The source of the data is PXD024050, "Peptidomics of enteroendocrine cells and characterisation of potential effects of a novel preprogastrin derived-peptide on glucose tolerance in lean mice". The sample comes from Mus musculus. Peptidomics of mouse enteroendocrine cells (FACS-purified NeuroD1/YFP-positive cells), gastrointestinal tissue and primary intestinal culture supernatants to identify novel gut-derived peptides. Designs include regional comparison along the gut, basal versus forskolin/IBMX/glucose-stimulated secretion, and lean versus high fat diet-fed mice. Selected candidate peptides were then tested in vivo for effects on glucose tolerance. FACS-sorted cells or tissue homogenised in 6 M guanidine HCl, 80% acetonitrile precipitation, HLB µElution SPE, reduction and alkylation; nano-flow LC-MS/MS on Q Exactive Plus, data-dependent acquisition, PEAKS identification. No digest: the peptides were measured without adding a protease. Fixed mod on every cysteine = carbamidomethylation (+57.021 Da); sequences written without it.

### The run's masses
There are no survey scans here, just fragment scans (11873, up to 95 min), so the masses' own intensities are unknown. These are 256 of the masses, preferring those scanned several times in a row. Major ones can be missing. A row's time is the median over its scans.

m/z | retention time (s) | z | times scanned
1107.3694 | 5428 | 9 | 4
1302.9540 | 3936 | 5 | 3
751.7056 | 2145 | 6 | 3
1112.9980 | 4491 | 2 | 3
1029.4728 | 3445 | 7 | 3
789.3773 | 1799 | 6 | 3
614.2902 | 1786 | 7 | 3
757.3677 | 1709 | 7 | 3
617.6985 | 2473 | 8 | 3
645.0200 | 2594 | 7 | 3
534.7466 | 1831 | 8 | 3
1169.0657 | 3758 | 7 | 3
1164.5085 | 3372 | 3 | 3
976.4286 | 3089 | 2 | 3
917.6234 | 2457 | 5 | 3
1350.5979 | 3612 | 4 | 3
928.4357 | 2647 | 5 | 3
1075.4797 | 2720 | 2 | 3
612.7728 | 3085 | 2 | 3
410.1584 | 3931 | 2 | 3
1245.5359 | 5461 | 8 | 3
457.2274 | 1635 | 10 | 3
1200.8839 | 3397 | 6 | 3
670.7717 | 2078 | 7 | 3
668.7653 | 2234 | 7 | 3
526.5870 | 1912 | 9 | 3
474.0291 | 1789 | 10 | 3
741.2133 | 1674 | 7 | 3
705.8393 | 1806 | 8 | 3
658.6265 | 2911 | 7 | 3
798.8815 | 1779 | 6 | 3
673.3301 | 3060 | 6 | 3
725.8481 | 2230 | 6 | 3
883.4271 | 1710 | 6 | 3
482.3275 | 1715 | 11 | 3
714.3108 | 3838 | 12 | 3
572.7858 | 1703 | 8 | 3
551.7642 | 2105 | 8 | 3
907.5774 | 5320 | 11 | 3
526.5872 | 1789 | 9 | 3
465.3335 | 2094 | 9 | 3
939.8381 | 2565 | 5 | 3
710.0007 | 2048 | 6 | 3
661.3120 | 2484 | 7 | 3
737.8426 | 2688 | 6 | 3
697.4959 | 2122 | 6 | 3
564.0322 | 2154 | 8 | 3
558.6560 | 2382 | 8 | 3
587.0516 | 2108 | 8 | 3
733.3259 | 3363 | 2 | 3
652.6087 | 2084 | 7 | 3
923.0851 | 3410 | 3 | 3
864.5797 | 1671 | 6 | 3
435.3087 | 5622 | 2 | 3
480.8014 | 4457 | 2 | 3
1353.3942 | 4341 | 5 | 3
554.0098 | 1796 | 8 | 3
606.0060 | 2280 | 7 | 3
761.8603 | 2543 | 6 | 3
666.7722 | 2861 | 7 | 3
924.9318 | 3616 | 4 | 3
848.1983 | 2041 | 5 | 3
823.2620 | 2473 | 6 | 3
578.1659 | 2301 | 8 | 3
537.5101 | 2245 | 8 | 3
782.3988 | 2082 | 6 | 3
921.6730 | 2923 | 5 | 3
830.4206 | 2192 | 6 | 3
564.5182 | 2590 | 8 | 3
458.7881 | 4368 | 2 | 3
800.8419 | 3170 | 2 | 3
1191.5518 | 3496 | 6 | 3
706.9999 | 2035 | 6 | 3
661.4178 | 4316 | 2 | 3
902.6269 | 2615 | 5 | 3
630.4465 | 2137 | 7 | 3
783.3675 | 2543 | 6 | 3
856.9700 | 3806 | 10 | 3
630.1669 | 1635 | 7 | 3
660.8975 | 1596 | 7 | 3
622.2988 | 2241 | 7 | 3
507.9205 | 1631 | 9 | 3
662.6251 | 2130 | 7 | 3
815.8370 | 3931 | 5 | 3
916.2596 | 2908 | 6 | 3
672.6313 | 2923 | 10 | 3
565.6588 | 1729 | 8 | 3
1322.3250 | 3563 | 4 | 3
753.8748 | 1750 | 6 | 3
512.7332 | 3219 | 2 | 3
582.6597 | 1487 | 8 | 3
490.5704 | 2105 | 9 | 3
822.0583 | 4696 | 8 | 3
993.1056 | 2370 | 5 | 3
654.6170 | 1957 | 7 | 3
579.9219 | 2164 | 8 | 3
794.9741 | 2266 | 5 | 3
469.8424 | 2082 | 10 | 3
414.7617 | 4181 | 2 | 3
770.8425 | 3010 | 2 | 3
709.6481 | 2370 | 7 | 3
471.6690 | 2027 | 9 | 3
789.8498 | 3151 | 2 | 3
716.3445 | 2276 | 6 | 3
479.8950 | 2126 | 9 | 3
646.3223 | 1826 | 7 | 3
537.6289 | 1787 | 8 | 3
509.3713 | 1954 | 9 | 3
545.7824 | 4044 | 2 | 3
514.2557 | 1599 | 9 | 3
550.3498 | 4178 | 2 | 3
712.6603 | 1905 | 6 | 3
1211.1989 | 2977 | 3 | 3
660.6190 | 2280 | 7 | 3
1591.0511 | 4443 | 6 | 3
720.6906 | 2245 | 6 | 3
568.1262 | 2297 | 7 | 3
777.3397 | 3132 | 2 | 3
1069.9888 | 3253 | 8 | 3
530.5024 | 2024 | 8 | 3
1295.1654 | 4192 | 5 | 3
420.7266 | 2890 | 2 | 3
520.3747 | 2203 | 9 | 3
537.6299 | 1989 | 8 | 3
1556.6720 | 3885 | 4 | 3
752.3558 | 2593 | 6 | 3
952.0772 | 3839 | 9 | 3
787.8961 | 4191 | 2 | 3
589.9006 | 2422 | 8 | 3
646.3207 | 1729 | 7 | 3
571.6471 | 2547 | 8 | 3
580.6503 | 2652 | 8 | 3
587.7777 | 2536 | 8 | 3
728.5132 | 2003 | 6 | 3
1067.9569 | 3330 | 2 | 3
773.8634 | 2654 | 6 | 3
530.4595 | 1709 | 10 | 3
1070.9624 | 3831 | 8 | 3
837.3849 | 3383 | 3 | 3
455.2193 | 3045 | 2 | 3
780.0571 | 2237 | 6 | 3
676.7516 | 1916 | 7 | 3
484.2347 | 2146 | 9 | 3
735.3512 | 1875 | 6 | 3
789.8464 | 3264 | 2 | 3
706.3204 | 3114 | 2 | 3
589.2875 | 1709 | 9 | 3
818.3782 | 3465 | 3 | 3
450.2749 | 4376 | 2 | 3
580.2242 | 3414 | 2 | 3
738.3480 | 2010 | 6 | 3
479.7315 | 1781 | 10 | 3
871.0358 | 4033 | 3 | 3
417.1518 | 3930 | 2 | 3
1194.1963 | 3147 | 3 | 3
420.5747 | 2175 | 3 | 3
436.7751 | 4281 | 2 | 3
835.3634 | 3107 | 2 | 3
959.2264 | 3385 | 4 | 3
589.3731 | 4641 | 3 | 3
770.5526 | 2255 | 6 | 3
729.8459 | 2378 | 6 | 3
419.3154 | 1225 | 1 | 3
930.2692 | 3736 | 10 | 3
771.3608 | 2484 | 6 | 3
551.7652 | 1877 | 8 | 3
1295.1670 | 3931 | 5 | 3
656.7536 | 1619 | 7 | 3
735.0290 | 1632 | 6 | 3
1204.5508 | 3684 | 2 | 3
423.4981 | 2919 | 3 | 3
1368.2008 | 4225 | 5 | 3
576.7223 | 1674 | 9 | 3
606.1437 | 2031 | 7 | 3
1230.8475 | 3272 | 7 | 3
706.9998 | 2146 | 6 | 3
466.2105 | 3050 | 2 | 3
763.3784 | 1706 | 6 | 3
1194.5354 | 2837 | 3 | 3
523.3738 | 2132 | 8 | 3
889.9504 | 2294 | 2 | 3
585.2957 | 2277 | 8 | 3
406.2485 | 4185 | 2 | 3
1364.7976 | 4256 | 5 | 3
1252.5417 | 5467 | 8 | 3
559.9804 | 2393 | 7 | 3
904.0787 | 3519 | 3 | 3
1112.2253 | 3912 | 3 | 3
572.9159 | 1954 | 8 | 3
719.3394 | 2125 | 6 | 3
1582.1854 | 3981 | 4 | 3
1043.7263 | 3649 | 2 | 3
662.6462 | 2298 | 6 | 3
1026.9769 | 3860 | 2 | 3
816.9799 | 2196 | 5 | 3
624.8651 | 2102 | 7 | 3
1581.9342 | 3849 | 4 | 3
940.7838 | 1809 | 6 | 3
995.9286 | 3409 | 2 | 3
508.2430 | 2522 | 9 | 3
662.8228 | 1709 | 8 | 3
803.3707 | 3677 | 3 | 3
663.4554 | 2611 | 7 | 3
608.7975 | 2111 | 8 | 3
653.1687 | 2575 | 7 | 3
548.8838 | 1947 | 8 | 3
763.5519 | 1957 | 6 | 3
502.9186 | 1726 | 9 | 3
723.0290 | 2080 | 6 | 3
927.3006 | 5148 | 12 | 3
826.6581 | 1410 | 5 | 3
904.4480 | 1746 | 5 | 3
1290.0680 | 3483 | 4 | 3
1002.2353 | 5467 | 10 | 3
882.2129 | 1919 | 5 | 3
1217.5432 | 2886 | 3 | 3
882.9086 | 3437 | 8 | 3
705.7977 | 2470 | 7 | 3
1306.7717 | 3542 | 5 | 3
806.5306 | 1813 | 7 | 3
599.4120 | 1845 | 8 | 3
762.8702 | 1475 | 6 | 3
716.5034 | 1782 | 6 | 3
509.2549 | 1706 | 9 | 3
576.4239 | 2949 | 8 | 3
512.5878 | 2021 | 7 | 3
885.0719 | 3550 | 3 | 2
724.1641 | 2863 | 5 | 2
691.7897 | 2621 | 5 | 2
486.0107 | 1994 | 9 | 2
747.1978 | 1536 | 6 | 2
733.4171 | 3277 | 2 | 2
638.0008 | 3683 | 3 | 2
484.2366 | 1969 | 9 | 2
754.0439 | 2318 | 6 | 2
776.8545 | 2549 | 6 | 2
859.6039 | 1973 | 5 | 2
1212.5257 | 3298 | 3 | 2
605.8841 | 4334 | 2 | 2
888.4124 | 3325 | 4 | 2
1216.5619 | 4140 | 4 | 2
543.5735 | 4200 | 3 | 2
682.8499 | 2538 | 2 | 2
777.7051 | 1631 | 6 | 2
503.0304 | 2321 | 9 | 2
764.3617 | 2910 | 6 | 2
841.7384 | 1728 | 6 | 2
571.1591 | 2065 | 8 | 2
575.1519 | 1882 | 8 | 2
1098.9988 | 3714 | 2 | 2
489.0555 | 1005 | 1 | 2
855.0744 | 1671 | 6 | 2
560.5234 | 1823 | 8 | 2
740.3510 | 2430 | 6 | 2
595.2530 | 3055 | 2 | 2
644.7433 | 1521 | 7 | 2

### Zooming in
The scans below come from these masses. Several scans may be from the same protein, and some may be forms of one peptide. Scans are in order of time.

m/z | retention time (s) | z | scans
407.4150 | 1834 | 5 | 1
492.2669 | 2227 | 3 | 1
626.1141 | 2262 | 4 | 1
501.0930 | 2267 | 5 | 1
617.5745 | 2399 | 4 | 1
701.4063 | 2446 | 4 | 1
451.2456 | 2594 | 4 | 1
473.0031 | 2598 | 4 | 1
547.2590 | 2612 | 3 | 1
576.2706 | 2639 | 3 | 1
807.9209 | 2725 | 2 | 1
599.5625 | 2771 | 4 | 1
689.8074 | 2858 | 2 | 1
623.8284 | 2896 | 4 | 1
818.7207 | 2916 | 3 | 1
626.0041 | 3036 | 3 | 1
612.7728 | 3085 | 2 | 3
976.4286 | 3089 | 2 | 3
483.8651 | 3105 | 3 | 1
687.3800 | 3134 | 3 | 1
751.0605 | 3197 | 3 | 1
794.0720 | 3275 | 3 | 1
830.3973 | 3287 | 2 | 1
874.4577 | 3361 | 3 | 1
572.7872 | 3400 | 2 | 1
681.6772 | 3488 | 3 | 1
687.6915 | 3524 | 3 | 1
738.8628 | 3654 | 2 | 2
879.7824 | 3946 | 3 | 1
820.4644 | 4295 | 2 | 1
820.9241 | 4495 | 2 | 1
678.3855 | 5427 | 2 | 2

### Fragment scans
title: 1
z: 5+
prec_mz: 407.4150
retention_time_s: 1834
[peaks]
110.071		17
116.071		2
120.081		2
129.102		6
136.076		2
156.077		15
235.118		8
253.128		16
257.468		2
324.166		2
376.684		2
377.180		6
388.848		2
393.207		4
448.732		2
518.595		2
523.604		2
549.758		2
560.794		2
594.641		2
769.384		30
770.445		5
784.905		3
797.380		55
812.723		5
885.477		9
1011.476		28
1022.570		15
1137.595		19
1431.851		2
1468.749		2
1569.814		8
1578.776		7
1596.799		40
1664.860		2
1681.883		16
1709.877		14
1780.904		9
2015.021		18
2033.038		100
Putative peptide: DRMRTHVDSLRTQLAPH
Estimated confidence: near certain
Annotation: 2033.038 (prec), 797.380 (b6), 1596.799 (b13), 769.384 (a6), 1011.476 (b8), 1137.595 (y10), 110.071 (imm H), 1681.883 (a14), 253.128 (y2), 156.077 (y1), 1022.570 (y9), 1709.877 (b14), 1780.904 (b15), 235.118 (y2-H2O), 1578.776 (b13-H2O), 324.166 (y3), 1468.749 (b12), 448.732 (b7^2), 549.758 (b9^2), 560.794 (y10-NH3^2)

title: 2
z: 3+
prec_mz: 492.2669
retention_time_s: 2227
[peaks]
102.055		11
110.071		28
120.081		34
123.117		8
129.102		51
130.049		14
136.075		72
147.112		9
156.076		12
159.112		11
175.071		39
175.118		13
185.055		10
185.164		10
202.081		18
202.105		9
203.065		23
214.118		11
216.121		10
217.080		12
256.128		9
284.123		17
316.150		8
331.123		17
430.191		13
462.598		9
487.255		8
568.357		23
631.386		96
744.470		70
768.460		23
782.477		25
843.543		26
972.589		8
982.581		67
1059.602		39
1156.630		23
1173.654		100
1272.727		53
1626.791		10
Putative peptide: DSVNSEVLGATRVK
Estimated confidence: near certain
Annotation: 1173.654 (y11), 631.386 (y6), 744.470 (y7), 1272.727 (y12), 129.102 (y1-H2O), 175.071 (a2), 1059.602 (y10), 843.543 (y8), 1156.630 (y11-NH3), 203.065 (b2), 202.081 (int NS), 331.123 (int NSE), 284.123 (b3-H2O), 430.191 (int VNSE), 217.080 (int SE), 214.118 (int VN), 102.055 (imm E), 185.055 (b2-H2O), 147.112 (y1), 316.150 (int SEV)

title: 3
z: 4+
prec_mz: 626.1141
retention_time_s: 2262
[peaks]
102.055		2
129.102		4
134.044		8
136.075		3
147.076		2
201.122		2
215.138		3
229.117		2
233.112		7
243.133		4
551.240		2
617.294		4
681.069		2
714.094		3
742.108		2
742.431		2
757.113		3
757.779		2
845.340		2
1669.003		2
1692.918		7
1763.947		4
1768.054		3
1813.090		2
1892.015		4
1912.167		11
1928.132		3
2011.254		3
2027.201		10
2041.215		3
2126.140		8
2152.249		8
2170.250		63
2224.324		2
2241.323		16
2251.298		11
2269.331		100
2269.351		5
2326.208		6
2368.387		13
Putative peptide: LEMKDIKKTRKIKTVVEEVVD
Estimated confidence: very likely
Annotation: 2269.331 (b19), 2170.250 (b18), 2241.323 (a19), 2368.387 (b20), 1912.167 (b16), 2251.298 (b19-H2O), 134.044 (y1), 2152.249 (b18-H2O), 233.112 (y2), 617.294 (b5), 243.133 (b2), 757.113 (b19^3), 2041.215 (b17), 215.138 (a2), 201.122 (int TV), 102.055 (imm E), 681.069 (b17^3), 1813.090 (b15), 229.117 (int DI)

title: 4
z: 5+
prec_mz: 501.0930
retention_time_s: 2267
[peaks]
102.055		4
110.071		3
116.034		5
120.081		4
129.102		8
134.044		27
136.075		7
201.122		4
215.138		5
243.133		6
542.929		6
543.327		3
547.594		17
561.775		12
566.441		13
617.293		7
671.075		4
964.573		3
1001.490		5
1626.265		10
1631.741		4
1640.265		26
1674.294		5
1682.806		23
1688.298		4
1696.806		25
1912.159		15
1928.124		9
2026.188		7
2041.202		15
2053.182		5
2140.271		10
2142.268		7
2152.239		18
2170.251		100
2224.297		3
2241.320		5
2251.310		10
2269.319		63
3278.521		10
Same neutral mass as scan 3, at another charge and at about the same time. Recurring here: that scan's b2, b5, b16, b17, b18, b19 and y1.
Putative peptide: LEMKDIKKTRKIKTVVEEVVD
Estimated confidence: very likely
Annotation: 2170.251 (b18), 2269.319 (b19), 134.044 (y1), 2152.239 (b18-H2O), 2041.202 (b17), 1912.159 (b16), 2251.310 (b19-H2O), 2142.268 (a18), 617.293 (b5), 243.133 (b2), 215.138 (a2), 2241.320 (a19), 116.034 (y1-H2O), 102.055 (imm E), 201.122 (int TV)

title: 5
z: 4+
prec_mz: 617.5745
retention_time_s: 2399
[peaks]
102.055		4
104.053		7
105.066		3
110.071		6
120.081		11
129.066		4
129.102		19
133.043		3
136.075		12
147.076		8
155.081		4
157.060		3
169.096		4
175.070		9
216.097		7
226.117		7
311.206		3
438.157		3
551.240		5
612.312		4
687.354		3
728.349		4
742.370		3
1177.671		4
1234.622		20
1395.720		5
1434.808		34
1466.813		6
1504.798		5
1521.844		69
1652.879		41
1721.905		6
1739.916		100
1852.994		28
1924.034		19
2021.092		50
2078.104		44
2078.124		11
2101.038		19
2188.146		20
Putative peptide: SSSQGPALSMSGSLYRKGTVQRLG
Estimated confidence: very likely
Annotation: 1739.916 (y16), 1521.844 (y14), 2021.092 (y19), 1652.879 (y15), 1434.808 (y13), 1852.994 (y17), 2188.146 (y21-H2O), 1924.034 (y18), 136.075 (imm Y), 2078.124 (y20), 175.070 (b2), 147.076 (a2), 226.117 (int GPA), 104.053 (imm M), 216.097 (int SQ), 1721.905 (y16-H2O), 1504.798 (y14-NH3), 1177.671 (y10), 728.349 (b8), 169.096 (int PA), 155.081 (int GP), 157.060 (b2-H2O)

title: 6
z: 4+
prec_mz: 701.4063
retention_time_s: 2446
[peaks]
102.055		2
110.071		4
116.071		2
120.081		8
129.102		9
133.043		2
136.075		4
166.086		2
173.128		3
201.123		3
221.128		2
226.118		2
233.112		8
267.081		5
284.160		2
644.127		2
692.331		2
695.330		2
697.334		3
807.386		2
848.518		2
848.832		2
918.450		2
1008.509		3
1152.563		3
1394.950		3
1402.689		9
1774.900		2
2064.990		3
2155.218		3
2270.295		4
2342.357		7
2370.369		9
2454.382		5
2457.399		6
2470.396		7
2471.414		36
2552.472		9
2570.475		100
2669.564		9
Against scan 4, this peptide measures about 301.17 Da heavier. Shifted by that mass: that scan's b5 to 918.450 (b8 here), b17 to 2342.357 (b20 here), b18 to 2471.414 (b21 here), b19 to 2570.475 (b22 here).
Putative peptide: LSTLEMKDIKKTRKIKTVVEEVVD
Estimated confidence: very likely
Annotation: 2570.475 (b22), 2471.414 (b21), 2669.564 (b23), 2552.472 (b22-H2O), 233.112 (y2), 2342.357 (b20), 2454.382 (b21-NH3), 201.123 (b2), 173.128 (a2), 918.450 (b8), 102.055 (imm E), 284.160 (b3-H2O)

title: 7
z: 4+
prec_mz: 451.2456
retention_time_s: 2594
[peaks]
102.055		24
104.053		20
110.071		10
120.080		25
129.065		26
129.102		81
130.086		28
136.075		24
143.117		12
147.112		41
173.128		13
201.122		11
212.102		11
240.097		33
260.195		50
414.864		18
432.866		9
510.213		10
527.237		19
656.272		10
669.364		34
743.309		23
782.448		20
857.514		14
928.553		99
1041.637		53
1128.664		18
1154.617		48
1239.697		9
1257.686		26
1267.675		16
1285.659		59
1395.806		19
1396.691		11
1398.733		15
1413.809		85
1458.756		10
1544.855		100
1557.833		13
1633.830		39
Putative peptide: EQMRESLAQRLAELK
Estimated confidence: near certain
Annotation: 1544.855 (y13), 928.553 (y8), 1413.809 (y12), 129.102 (y1-H2O), 1041.637 (y9), 260.195 (y2), 147.112 (y1), 240.097 (b2-H2O), 130.086 (y1-NH3), 102.055 (a1), 743.309 (b6-H2O), 104.053 (imm M), 527.237 (b4-H2O), 1395.806 (y12-H2O), 1128.664 (y10), 857.514 (y7), 173.128 (int SL-CO), 1396.691 (b12-NH3), 201.122 (int SL), 1239.697 (y11-H2O)

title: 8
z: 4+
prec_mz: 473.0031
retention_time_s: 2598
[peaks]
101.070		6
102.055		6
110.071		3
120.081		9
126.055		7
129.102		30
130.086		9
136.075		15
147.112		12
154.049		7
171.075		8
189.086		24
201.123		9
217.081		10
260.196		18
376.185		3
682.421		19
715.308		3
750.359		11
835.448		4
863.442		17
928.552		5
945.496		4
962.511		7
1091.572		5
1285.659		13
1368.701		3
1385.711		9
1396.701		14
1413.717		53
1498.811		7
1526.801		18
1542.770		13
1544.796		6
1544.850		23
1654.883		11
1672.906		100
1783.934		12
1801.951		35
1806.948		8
Against scan 7, this peptide measures about 87.03 Da heavier. Recurring here: that scan's y1, y2, y8 and y13.
Putative peptide: SEQMRESLAQRLAELK
Estimated confidence: very likely
Annotation: 1672.906 (y14), 1801.951 (y15), 129.102 (y1-H2O), 189.086 (a2), 1544.850 (y13), 260.196 (y2), 147.112 (y1), 1783.934 (y15-H2O), 1654.883 (y14-H2O), 217.081 (b2), 130.086 (y1-NH3), 201.123 (int SL), 101.070 (imm Q), 102.055 (imm E), 928.552 (y8)

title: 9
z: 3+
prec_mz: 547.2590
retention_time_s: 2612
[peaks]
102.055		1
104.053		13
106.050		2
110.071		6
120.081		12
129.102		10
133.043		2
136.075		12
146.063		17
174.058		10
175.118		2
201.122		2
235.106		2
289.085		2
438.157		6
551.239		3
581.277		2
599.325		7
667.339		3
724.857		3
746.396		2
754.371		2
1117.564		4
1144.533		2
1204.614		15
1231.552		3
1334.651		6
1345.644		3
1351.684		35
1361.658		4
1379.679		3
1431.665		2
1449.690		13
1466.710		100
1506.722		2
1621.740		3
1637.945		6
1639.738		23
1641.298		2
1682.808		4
Putative peptide: (ac)-MDFSRQSFHRSLS
Estimated confidence: near certain
Annotation: 1466.710 (y12), 1351.684 (y11), 146.063 (a1), 1204.614 (y10), 104.053 (imm M), 1449.690 (y12-NH3), 120.081 (imm F), 174.058 (b1), 599.325 (y5), 110.071 (imm H), 1334.651 (y11-NH3), 724.857 (y12-H2O^2), 667.339 (y11-H2O^2), 201.122 (y2-H2O), 746.396 (y6), 289.085 (b2), 235.106 (int FS), 106.050 (y1)

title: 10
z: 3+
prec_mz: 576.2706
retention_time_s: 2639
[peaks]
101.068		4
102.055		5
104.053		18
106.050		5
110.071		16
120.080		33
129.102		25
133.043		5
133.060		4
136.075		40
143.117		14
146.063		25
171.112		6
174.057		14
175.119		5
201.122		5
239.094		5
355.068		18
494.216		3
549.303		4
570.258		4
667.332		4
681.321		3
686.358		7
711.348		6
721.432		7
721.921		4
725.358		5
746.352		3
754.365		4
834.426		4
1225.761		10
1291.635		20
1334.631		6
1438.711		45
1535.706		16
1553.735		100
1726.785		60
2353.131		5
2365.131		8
Compared with scan 9, the neutral mass is about 87.03 Da heavier. Shared peaks include that scan's b1 and y1. Shifted by that mass: that scan's y5 to 686.358 (y6 here), y10 to 1291.635 (y11 here), y11 to 1438.711 (y12 here), y12 to 1553.735 (y13 here).
Putative peptide: (ac)-MDFSRQSFHRSLSS
Estimated confidence: near certain
Annotation: 1553.735 (y13), 1726.785 (prec), 1438.711 (y12), 120.080 (imm F), 146.063 (a1), 1291.635 (y11), 104.053 (imm M), 110.071 (imm H), 1535.706 (y13-H2O), 174.057 (b1), 686.358 (y6), 711.348 (y12-NH3^2), 106.050 (y1), 201.122 (int SL), 549.303 (y5), 570.258 (prec-H2O^3)

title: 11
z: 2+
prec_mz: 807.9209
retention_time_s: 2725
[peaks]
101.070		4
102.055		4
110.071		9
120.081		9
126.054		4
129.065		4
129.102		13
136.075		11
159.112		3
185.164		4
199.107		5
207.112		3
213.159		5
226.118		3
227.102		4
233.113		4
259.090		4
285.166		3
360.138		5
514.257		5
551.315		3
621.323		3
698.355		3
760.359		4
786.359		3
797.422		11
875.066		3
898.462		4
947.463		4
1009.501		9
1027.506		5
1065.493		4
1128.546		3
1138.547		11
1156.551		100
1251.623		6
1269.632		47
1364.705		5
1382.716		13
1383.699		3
Putative peptide: RQPQSTVTEEILVD
Estimated confidence: near certain
Annotation: 1156.551 (b10), 1269.632 (b11), 1382.716 (b12), 1138.547 (b10-H2O), 797.422 (b7), 1009.501 (b9-H2O), 1251.623 (b11-H2O), 1027.506 (b9), 1364.705 (b12-H2O), 213.159 (int LV), 360.138 (int TEE), 514.257 (b9^2), 233.113 (y2), 101.070 (imm Q), 102.055 (imm E), 185.164 (int LV-CO), 259.090 (int EE), 898.462 (b8), 698.355 (b6), 285.166 (b2), 226.118 (int QP)

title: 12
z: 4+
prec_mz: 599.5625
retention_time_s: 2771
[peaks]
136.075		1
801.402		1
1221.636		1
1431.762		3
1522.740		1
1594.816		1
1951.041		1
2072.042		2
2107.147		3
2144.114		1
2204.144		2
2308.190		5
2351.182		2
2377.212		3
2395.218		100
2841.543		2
Putative peptide: (ac)-MDRVTRYPIFSNPRSARVTS
Estimated confidence: very likely
Annotation: 2395.218 (prec), 2107.147 (y18), 1431.762 (y13), 2204.144 (y19-H2O), 2072.042 (b17-H2O), 1522.740 (b12), 136.075 (imm Y), 1221.636 (y11), 801.402 (b6), 1594.816 (y14), 1951.041 (y17)

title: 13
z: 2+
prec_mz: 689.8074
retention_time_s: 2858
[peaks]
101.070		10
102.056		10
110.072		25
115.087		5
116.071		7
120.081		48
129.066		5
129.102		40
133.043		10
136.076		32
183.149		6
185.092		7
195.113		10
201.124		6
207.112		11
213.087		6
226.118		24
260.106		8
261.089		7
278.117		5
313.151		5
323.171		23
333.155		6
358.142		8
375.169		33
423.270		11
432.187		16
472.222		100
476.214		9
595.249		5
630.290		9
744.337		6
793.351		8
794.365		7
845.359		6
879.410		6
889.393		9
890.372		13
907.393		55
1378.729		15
Putative peptide: YPAGSPGYNPPQM
Estimated confidence: near certain
Annotation: 472.222 (y4), 907.393 (b9), 375.169 (y3), 136.076 (imm Y), 226.118 (int PQ), 323.171 (int PPQ), 432.187 (int PGYN), 890.372 (b9-NH3), 101.070 (imm Q), 195.113 (int PP), 630.290 (b7), 476.214 (b5), 793.351 (b8), 260.106 (y2-H2O), 358.142 (y3-NH3), 261.089 (y2-NH3), 185.092 (int SP), 129.066 (int AG), 278.117 (y2), 313.151 (int PAGS)

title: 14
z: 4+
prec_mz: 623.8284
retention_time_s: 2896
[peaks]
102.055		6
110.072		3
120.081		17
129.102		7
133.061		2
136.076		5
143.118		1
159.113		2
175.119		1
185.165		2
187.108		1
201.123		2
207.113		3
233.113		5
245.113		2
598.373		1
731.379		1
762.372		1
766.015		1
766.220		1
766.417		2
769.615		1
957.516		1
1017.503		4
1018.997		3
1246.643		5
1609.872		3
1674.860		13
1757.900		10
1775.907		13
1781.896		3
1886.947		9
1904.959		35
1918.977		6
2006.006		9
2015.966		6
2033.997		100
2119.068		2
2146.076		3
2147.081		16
Against scan 11, this peptide measures about 877.46 Da heavier. Recurring here: that scan's y2. Shifted by that mass: that scan's b7 to 1674.860 (b15 here), b8 to 1775.907 (b16 here), b9 to 1904.959 (b17 here), b10 to 2033.997 (b18 here), b11 to 2147.081 (b19 here).
Putative peptide: DHGDLRIARQPQSTVTEEILVD
Estimated confidence: very likely
Annotation: 2033.997 (b18), 1904.959 (b17), 2147.081 (b19), 1775.907 (b16), 1674.860 (b15), 1757.900 (b16-H2O), 2006.006 (a18), 1886.947 (b17-H2O), 102.055 (imm E), 233.113 (y2), 1246.643 (prec^2), 1017.503 (b18^2), 110.072 (imm H), 201.123 (int TV)

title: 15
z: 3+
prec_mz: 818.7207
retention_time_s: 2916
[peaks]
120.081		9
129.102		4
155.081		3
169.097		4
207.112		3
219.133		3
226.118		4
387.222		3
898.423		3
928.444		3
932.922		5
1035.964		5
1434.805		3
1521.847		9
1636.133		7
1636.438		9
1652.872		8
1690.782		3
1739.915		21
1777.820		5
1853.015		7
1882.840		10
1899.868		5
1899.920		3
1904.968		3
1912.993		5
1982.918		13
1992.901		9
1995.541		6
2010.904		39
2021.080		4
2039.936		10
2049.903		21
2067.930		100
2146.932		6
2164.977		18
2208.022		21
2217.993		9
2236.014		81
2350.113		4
Putative peptide: (ac)-MDFSRQSFHRSLSSSSQGPALS
Estimated confidence: very likely
Annotation: 2067.930 (b18), 2236.014 (b20), 2010.904 (b17), 2208.022 (a20), 2049.903 (b18-H2O), 2164.977 (b19), 1982.918 (a17), 1882.840 (b16), 2039.936 (a18), 2217.993 (b20-H2O), 120.081 (imm F), 1992.901 (b17-H2O), 932.922 (b16-H2O^2), 226.118 (int GPA), 169.097 (int PA), 155.081 (int GP), 219.133 (y2), 1690.782 (b14-H2O), 387.222 (y4)

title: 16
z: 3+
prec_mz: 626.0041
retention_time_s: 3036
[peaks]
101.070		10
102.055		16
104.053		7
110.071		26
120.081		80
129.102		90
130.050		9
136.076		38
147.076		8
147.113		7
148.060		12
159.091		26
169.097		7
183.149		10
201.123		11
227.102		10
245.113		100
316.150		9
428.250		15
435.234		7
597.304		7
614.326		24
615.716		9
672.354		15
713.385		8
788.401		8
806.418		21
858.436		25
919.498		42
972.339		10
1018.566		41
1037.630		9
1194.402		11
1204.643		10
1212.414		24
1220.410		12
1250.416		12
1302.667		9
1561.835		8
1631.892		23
Putative peptide: TPVHLNSGLVWKVEAPE
Estimated confidence: near certain
Annotation: 245.113 (y2), 919.498 (b9), 1018.566 (b10), 110.071 (imm H), 159.091 (imm W), 858.436 (y7), 1631.892 (b15), 806.418 (b8), 102.055 (imm E), 672.354 (y6), 428.250 (int KVEA), 148.060 (y1), 1204.643 (b11), 227.102 (y2-H2O), 130.050 (y1-H2O), 316.150 (y3), 788.401 (b8-H2O), 169.097 (int AP), 435.234 (b4)

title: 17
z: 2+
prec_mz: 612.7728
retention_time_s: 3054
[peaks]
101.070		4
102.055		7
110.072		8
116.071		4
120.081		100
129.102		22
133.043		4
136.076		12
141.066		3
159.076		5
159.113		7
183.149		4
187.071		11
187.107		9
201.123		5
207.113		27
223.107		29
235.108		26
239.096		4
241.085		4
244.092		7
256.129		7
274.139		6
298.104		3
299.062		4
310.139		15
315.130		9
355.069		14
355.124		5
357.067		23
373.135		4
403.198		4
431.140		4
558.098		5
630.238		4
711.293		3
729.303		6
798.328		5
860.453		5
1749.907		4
Putative peptide: GEEDQAVSVSFG
Estimated confidence: near certain
Annotation: 120.081 (imm F), 223.107 (y2), 207.113 (int SF-CO), 235.108 (int SF), 310.139 (y3), 187.071 (b2), 187.107 (int VS), 315.130 (int DQA), 102.055 (imm E), 256.129 (int SVS-H2O), 244.092 (int DQ), 159.113 (int VS-CO), 274.139 (int SVS), 729.303 (b7), 355.124 (int EDQ-H2O), 159.076 (a2), 798.328 (b8-H2O), 101.070 (imm Q), 630.238 (b6), 431.140 (b4), 373.135 (int EDQ), 711.293 (b7-H2O), 298.104 (b3-H2O)

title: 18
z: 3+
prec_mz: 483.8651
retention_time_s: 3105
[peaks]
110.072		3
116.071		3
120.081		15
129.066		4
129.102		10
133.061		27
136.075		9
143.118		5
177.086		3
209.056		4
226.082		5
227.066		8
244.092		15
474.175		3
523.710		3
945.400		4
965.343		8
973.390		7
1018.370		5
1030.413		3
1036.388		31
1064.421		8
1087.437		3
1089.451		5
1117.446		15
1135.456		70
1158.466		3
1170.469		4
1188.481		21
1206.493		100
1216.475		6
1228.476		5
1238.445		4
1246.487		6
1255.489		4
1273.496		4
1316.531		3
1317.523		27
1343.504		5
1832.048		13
Putative peptide: QEGETPMAADGETN
Estimated confidence: toss-up
Annotation: 1135.456 (y11), 1317.523 (b13), 133.061 (y1), 1188.481 (a12), 1117.446 (y11-H2O), 244.092 (int ADG), 1216.475 (b12), 1030.413 (b10), 1087.437 (b11)

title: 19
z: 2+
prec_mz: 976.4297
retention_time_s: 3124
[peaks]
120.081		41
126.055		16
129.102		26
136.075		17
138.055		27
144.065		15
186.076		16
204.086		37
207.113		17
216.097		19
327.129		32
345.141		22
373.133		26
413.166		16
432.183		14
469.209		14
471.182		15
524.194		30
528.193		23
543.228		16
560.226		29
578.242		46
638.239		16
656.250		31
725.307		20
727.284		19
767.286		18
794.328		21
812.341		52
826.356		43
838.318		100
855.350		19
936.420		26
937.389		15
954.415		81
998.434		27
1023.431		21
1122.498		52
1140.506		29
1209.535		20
Putative peptide: QPGEEDQAVSVSFGGTEGSA
Estimated confidence: very likely
Annotation: 838.318 (b8-NH3), 954.415 (b9), 812.341 (y9), 1122.498 (b11-H2O), 578.242 (y7), 120.081 (imm F), 656.250 (b6), 524.194 (b5-NH3), 1140.506 (b11), 560.226 (y7-H2O), 998.434 (y11), 373.133 (int EDQ), 528.193 (int PGEED), 345.141 (y4-H2O), 1023.431 (b10-H2O), 794.328 (y9-H2O), 725.307 (y8), 1209.535 (b12-H2O), 216.097 (y3-H2O), 855.350 (b8), 767.286 (b7-NH3), 413.166 (int PGEE), 638.239 (b6-H2O), 937.389 (b9-NH3)

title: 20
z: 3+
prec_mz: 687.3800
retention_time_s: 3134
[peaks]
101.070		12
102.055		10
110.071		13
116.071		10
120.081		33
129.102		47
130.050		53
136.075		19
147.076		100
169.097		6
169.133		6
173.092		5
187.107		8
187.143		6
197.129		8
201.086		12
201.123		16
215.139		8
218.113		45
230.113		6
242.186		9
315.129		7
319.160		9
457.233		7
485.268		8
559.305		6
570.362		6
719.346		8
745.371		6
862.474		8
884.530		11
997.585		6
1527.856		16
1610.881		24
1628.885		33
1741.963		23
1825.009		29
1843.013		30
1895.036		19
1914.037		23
Putative peptide: LKTQVQSVIDKASETLTAQ
Estimated confidence: near certain
Annotation: 147.076 (y1), 130.050 (y1-NH3), 218.113 (y2), 1628.885 (b15), 1843.013 (b17), 1825.009 (b17-H2O), 1610.881 (b15-H2O), 1741.963 (b16), 1914.037 (b18), 101.070 (imm Q), 201.086 (y2-NH3), 102.055 (imm E), 242.186 (b2), 319.160 (y3), 215.139 (int TL), 197.129 (int TL-H2O), 862.474 (b16-H2O^2), 187.107 (int SV), 169.097 (int SV-H2O), 187.143 (int TL-CO), 570.362 (b5), 230.113 (int TQ), 173.092 (int TA)

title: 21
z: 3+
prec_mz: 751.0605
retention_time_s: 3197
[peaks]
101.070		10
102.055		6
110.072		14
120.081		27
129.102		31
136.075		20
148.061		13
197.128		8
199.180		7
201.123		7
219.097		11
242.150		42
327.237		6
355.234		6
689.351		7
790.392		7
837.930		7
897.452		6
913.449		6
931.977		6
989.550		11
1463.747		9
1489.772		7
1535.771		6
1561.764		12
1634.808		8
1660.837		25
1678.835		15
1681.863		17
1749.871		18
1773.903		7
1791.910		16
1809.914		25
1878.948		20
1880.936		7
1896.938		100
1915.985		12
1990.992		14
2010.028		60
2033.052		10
Putative peptide: AGILSQEELQRLAQGHTTVAE
Estimated confidence: very likely
Annotation: 1896.938 (y17), 2010.028 (y18), 242.150 (b3), 1809.914 (y16), 1878.948 (y17-H2O), 1681.863 (y15), 1791.910 (y16-H2O), 110.072 (imm H), 148.061 (y1), 1915.985 (b18-H2O), 219.097 (y2), 101.070 (a2), 201.123 (int LS), 102.055 (imm E), 327.237 (a4), 355.234 (b4), 1535.771 (y14-NH3)

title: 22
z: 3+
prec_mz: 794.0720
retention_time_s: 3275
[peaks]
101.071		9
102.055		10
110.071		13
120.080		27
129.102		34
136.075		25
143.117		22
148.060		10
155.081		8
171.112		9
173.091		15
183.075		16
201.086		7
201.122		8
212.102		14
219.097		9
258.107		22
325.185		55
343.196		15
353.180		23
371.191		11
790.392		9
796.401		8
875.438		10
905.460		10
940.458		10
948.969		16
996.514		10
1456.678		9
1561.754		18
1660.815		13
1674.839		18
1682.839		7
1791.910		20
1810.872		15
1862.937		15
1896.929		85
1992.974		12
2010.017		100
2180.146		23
Against scan 21, the neutral mass is about 129.03 Da heavier. Shared peaks include that scan's y1, y2, y17 and y18. Shifted by that mass: scan 21's b3 to 371.191 (b4 here).
Putative peptide: EAGILSQEELQRLAQGHTTVAE
Estimated confidence: very likely
Annotation: 2010.017 (y18), 1896.929 (y17), 353.180 (b4-H2O), 143.117 (int GI-CO), 258.107 (b3), 948.969 (y17^2), 183.075 (b2-H2O), 343.196 (a4), 173.091 (a2), 110.071 (imm H), 1992.974 (y18-NH3), 371.191 (b4), 102.055 (a1), 905.460 (y16^2), 940.458 (y17-NH3^2), 148.060 (y1), 996.514 (y18-H2O^2), 171.112 (int GI), 219.097 (y2), 101.071 (imm Q), 201.122 (int LS), 201.086 (b2)

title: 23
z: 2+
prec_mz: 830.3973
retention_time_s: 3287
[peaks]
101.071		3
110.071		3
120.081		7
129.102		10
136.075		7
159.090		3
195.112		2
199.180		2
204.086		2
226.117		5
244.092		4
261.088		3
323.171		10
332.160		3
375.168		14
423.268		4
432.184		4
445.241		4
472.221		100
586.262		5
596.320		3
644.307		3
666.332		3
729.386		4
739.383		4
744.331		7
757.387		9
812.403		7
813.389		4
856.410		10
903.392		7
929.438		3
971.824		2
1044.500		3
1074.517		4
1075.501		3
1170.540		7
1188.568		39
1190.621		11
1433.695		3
Relative to scan 13, this peptide measures about 281.18 Da heavier. Shared peaks include that scan's y3 and y4. Moved by the same mass: that scan's b5 to 757.387 (b8 here), b8 to 1074.517 (b11 here), b9 to 1188.568 (b12 here).
Putative peptide: IPAYPAGSPGYNPPQM
Estimated confidence: very likely
Annotation: 472.221 (y4), 1188.568 (b12), 375.168 (y3), 323.171 (int PPQ), 757.387 (b8), 1170.540 (b12-H2O), 903.392 (y8), 136.075 (imm Y), 226.117 (int PQ), 586.262 (y5), 739.383 (b8-H2O), 1074.517 (b11), 432.184 (int PGYN), 445.241 (b4), 729.386 (a8), 332.160 (int PAY), 101.071 (imm Q), 261.088 (y2-NH3), 195.112 (int PP)

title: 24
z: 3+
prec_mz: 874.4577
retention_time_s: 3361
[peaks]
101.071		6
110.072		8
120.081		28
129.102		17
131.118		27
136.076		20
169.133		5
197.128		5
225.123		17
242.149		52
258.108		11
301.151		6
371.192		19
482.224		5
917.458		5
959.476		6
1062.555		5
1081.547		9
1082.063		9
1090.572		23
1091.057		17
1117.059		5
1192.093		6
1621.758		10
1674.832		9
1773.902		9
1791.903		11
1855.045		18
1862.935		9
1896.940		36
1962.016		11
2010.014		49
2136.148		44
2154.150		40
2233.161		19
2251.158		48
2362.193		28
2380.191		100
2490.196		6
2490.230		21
Putative peptide: LQEAGILSQEELQRLAQGHTTVAE
Estimated confidence: toss-up
Annotation: 2380.191 (y22), 242.149 (b2), 2010.014 (y18), 2251.158 (y21), 1896.940 (y17), 2362.193 (y22-H2O), 1090.572 (y20^2), 2490.230 (y23-H2O), 371.192 (b3), 2233.161 (y21-H2O), 225.123 (b2-NH3), 258.108 (int QE), 1791.903 (y16-H2O), 1082.063 (y20-NH3^2), 1081.547 (y20-H2O^2), 110.072 (imm H), 101.071 (imm Q), 482.224 (b5-NH3)

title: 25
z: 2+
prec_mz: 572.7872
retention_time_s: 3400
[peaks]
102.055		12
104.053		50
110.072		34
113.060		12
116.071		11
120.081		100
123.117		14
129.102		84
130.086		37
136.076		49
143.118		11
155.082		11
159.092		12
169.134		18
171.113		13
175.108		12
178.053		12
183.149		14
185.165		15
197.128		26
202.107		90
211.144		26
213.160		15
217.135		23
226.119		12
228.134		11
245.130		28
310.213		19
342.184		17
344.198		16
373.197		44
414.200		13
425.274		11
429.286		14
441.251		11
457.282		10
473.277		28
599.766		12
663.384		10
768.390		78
Putative peptide: QDGIPTVGMAVG
Estimated confidence: very likely
Annotation: 768.390 (b8), 104.053 (imm M), 414.200 (b4), 175.108 (y2), 228.134 (y3-H2O)

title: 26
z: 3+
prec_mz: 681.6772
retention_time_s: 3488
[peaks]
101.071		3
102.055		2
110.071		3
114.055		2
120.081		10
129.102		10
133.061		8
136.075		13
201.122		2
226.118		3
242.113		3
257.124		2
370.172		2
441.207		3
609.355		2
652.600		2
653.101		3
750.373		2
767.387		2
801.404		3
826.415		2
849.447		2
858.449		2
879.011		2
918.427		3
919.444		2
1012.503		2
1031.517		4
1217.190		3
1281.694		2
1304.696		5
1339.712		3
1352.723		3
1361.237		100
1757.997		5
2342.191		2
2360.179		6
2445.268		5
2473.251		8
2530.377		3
Putative peptide: (ac)-AQQAADKYLYVDKNFIN
Estimated confidence: near certain
Annotation: 136.075 (imm Y), 120.081 (imm F), 133.061 (y1), 1031.517 (b9), 242.113 (b2), 441.207 (b4), 101.071 (imm Q), 918.427 (b8), 750.373 (y6), 1012.503 (y8), 370.172 (b3), 114.055 (b1), 849.447 (y7)

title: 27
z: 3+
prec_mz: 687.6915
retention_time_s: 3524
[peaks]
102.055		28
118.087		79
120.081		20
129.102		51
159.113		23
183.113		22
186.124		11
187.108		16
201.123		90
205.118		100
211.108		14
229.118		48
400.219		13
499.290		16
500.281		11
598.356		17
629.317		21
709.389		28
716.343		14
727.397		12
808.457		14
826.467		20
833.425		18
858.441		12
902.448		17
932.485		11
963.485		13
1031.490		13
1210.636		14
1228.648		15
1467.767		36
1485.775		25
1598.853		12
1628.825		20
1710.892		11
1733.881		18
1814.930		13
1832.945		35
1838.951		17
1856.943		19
Putative peptide: EVVDGKVVSSEVKEIEESV
Estimated confidence: near certain
Annotation: 205.118 (y2), 201.123 (a2), 118.087 (y1), 229.118 (b2), 1467.767 (b14-H2O), 1832.945 (y17), 102.055 (a1), 709.389 (b7-H2O), 1485.775 (b14), 826.467 (b8), 1856.943 (b17), 1733.881 (y16), 833.425 (y7), 1838.951 (b17-H2O), 187.108 (y2-H2O), 1228.648 (b12), 1210.636 (b12-H2O), 211.108 (b2-H2O), 808.457 (b8-H2O), 400.219 (int VDGK), 1814.930 (y17-H2O), 963.485 (b18-H2O^2), 858.441 (y16-H2O^2), 1598.853 (b15), 727.397 (b7), 932.485 (y8), 186.124 (int GK), 1710.892 (b16-NH3)

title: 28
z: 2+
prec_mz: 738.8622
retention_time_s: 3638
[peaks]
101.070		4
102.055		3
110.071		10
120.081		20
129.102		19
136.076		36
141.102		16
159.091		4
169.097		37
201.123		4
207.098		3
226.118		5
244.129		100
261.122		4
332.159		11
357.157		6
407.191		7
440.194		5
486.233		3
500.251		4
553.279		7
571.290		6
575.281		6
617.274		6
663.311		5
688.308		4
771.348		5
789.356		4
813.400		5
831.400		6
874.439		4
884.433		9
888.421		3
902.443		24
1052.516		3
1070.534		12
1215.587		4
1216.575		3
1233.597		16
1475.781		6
Putative peptide: APYPGAMTIPAYPAG
Estimated confidence: near certain
Annotation: 244.129 (y3), 169.097 (b2), 136.076 (imm Y), 902.443 (b9), 141.102 (a2), 1233.597 (b12), 1070.534 (b11), 332.159 (b3), 884.433 (b9-H2O), 407.191 (y4), 575.281 (y6), 617.274 (int PYPGAM), 357.157 (int PGAM), 571.290 (int PGAMTI), 226.118 (y3-H2O), 771.348 (b8-H2O), 789.356 (b8), 688.308 (b7), 1215.587 (b12-H2O), 261.122 (int PY), 500.251 (int PAYPA), 486.233 (b5), 1052.516 (b11-H2O)

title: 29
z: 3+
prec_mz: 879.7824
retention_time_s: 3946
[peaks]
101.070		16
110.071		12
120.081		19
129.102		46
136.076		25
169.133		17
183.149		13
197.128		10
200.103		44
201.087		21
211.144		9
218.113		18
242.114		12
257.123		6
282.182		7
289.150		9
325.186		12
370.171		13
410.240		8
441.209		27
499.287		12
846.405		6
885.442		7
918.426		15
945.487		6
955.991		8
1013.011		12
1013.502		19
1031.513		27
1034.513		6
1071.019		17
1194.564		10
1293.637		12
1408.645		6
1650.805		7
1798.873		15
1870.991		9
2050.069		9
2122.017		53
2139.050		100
Against scan 26, the neutral mass is about 594.32 Da heavier. The peaks in common include scan 26's b2, b3, b4, b8 and b9.
Putative peptide: (ac)-AQQAADKYLYVDKNFINNPLAQA
Estimated confidence: near certain
Annotation: 2139.050 (b18), 2122.017 (b18-NH3), 200.103 (y2-H2O), 1031.513 (b9), 441.209 (b4), 136.076 (imm Y), 201.087 (y2-NH3), 120.081 (imm F), 1013.502 (b9-H2O), 218.113 (y2), 101.070 (imm Q), 918.426 (b8), 183.149 (int PL-CO), 370.171 (b3), 499.287 (y5), 325.186 (int NPL), 1013.011 (b17^2), 242.114 (b2), 1293.637 (b11), 1194.564 (b10), 289.150 (y3), 211.144 (int PL), 955.991 (b16^2), 410.240 (int PLAQ), 1650.805 (b14), 282.182 (int PLA), 257.123 (int QQ)

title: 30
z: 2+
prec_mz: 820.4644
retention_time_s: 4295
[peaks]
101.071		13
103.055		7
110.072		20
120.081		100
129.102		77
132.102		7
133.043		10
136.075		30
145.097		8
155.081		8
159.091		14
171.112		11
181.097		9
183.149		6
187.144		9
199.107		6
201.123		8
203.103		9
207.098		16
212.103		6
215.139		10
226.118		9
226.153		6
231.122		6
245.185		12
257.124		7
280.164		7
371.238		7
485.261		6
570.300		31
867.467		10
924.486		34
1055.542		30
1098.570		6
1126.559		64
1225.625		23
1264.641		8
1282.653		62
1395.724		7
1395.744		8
Putative peptide: RQDGIPTVGMAVGILL
Estimated confidence: near certain
Annotation: 1126.559 (b11), 1282.653 (b13), 924.486 (b9), 570.300 (b5), 1055.542 (b10), 1225.625 (b12), 101.071 (imm Q), 245.185 (y2), 867.467 (b8), 1395.744 (b14), 1264.641 (b13-H2O), 132.102 (y1), 1098.570 (a11)

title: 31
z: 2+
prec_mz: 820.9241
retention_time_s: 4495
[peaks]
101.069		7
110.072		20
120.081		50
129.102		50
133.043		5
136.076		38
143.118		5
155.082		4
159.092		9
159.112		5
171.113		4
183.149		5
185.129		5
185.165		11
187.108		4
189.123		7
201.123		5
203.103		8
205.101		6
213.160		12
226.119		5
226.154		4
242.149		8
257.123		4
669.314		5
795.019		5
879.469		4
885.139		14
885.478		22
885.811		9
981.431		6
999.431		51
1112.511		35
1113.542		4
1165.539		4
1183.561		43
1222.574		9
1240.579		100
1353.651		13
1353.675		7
Putative peptide: DPTQGGLSDGAIAGIVIG
Estimated confidence: very likely
Annotation: 1240.579 (b14), 999.431 (b11), 1183.561 (b13), 1112.511 (b12), 213.160 (int IV), 185.165 (int IV-CO), 1222.574 (b14-H2O), 242.149 (int GAI), 189.123 (y2), 101.069 (imm Q), 1353.675 (b15), 981.431 (b11-H2O), 669.314 (b7), 185.129 (int AI), 201.123 (int LS), 171.113 (y2-H2O), 1165.539 (b13-H2O)

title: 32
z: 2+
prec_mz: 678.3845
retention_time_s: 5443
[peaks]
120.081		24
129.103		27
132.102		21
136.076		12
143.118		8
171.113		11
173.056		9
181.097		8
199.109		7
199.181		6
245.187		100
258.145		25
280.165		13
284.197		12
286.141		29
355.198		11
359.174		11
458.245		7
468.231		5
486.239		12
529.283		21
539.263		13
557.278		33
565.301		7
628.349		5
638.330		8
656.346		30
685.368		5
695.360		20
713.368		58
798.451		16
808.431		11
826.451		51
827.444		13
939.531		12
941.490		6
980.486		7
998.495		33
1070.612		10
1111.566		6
Compared with scan 30, the neutral mass is about 284.16 Da lighter. The peaks in common include that scan's y1 and y2. Moved by the same mass: that scan's b5 to 286.141 (b3 here), b13 to 998.495 (b11 here), b14 to 1111.566 (b12 here).
Putative peptide: DGIPTVGMAVGILL
Estimated confidence: very likely
Annotation: 245.187 (y2), 998.495 (b11), 557.278 (int PTVGMA), 286.141 (b3), 258.145 (a3), 132.102 (y1), 486.239 (int PTVGM), 284.197 (int GIL), 359.174 (int VGMA), 355.198 (int PTVG), 1070.612 (y11), 173.056 (b2), 980.486 (b11-H2O), 565.301 (b6-H2O), 941.490 (b10), 1111.566 (b12)

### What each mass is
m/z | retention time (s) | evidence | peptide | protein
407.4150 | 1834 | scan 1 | DRMRTHVDSLRTQLAPH | Apoa1
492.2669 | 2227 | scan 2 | DSVNSEVLGATRVK | Misp
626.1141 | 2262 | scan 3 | LEMKDIKKTRKIKTVVEEVVD | Krt20 (or a close relative)
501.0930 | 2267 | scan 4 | LEMKDIKKTRKIKTVVEEVVD | Krt20 (or a close relative)
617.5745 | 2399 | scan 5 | SSSQGPALSMSGSLYRKGTVQRLG | Krt20 (or a close relative)
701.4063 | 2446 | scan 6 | LSTLEMKDIKKTRKIKTVVEEVVD | Krt20 (or a close relative)
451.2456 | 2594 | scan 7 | EQMRESLAQRLAELK | Apoa1
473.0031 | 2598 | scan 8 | SEQMRESLAQRLAELK | Apoa1
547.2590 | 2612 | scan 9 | (ac)-MDFSRQSFHRSLS | Krt20 (or a close relative)
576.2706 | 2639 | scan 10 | (ac)-MDFSRQSFHRSLSS | Krt20 (or a close relative)
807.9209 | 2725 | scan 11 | RQPQSTVTEEILVD | Misp
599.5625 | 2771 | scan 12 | (ac)-MDRVTRYPIFSNPRSARVTS | Misp
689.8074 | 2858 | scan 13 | YPAGSPGYNPPQM | Lgals4
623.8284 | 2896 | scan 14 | DHGDLRIARQPQSTVTEEILVD | Misp
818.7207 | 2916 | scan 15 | (ac)-MDFSRQSFHRSLSSSSQGPALS | Krt20 (or a close relative)
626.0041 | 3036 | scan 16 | TPVHLNSGLVWKVEAPE | Misp
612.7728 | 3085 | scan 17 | GEEDQAVSVSFG | Defa42 (or a close relative)
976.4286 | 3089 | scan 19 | QPGEEDQAVSVSFGGTEGSA | Defa42
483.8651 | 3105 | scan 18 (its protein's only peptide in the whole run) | QEGETPMAADGETN (only a guess) | Ehmt1, if the peptide is right (rests on one peptide)
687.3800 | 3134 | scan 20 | LKTQVQSVIDKASETLTAQ | Apoa1
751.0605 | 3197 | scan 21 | AGILSQEELQRLAQGHTTVAE | Plec
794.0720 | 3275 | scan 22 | EAGILSQEELQRLAQGHTTVAE | Plec
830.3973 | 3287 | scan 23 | IPAYPAGSPGYNPPQM | Lgals4
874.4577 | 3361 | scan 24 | LQEAGILSQEELQRLAQGHTTVAE (uncertain) | Plec, if the peptide is right
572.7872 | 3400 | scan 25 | QDGIPTVGMAVG | Cdh17
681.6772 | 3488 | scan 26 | (ac)-AQQAADKYLYVDKNFIN | Myh9
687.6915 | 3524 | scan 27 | EVVDGKVVSSEVKEIEESV | Krt20 (or a close relative)
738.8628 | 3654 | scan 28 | APYPGAMTIPAYPAG | Lgals4
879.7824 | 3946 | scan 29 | (ac)-AQQAADKYLYVDKNFINNPLAQA | Myh9
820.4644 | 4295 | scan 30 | RQDGIPTVGMAVGILL | Cdh17
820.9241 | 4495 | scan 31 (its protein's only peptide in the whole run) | DPTQGGLSDGAIAGIVIG | Ceacam1 (rests on one peptide)
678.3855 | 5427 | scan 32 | DGIPTVGMAVGILL | Cdh17

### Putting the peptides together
- Scans 1, 7, 8 and 20: 4 peptides of Apolipoprotein A-I (Apoa1, Q00623). These scans cover residues 173-205 and 246-264 of its 264 residues.
- Scans 2, 11, 12, 14 and 16: 5 peptides of Mitotic interactor and substrate of PLK1 (Misp, Q9D279). These scans cover residues 1-20, 136-157, 576-592 and 614-627 of its 648 residues.
- Scans 3, 4, 5, 6, 9, 10, 15 and 27: 7 peptides of Keratin, type I cytoskeletal 20 (Krt20, Q9D312). These scans cover residues 1-37 and 393-431 of its 431 residues.
- Scans 13, 23 and 28: 3 peptides of Galectin-4 (Lgals4, Q8K419). These scans cover residues 157-180 of its 326 residues.
- Scans 17 and 19: 2 peptides of Defensin, alpha, 42 (Defa42, D3YX03). These scans cover residues 34-53 of its 116 residues. 1 of the peptides could also come from a close relative.
- Scans 21 and 22: 2 peptides of Plectin (Plec, Q9QXS1). These scans cover residues 2804-2825 of its 4691 residues. Scan 24 may belong here too.
- Scans 25, 30 and 32: 3 peptides of Cadherin-17 (Cdh17, Q9R100). These scans cover residues 777-792 of its 827 residues.
- Scans 26 and 29: 2 peptides of Myosin-9 (Myh9, Q8VDD5). These scans cover residues 2-24 of its 1960 residues.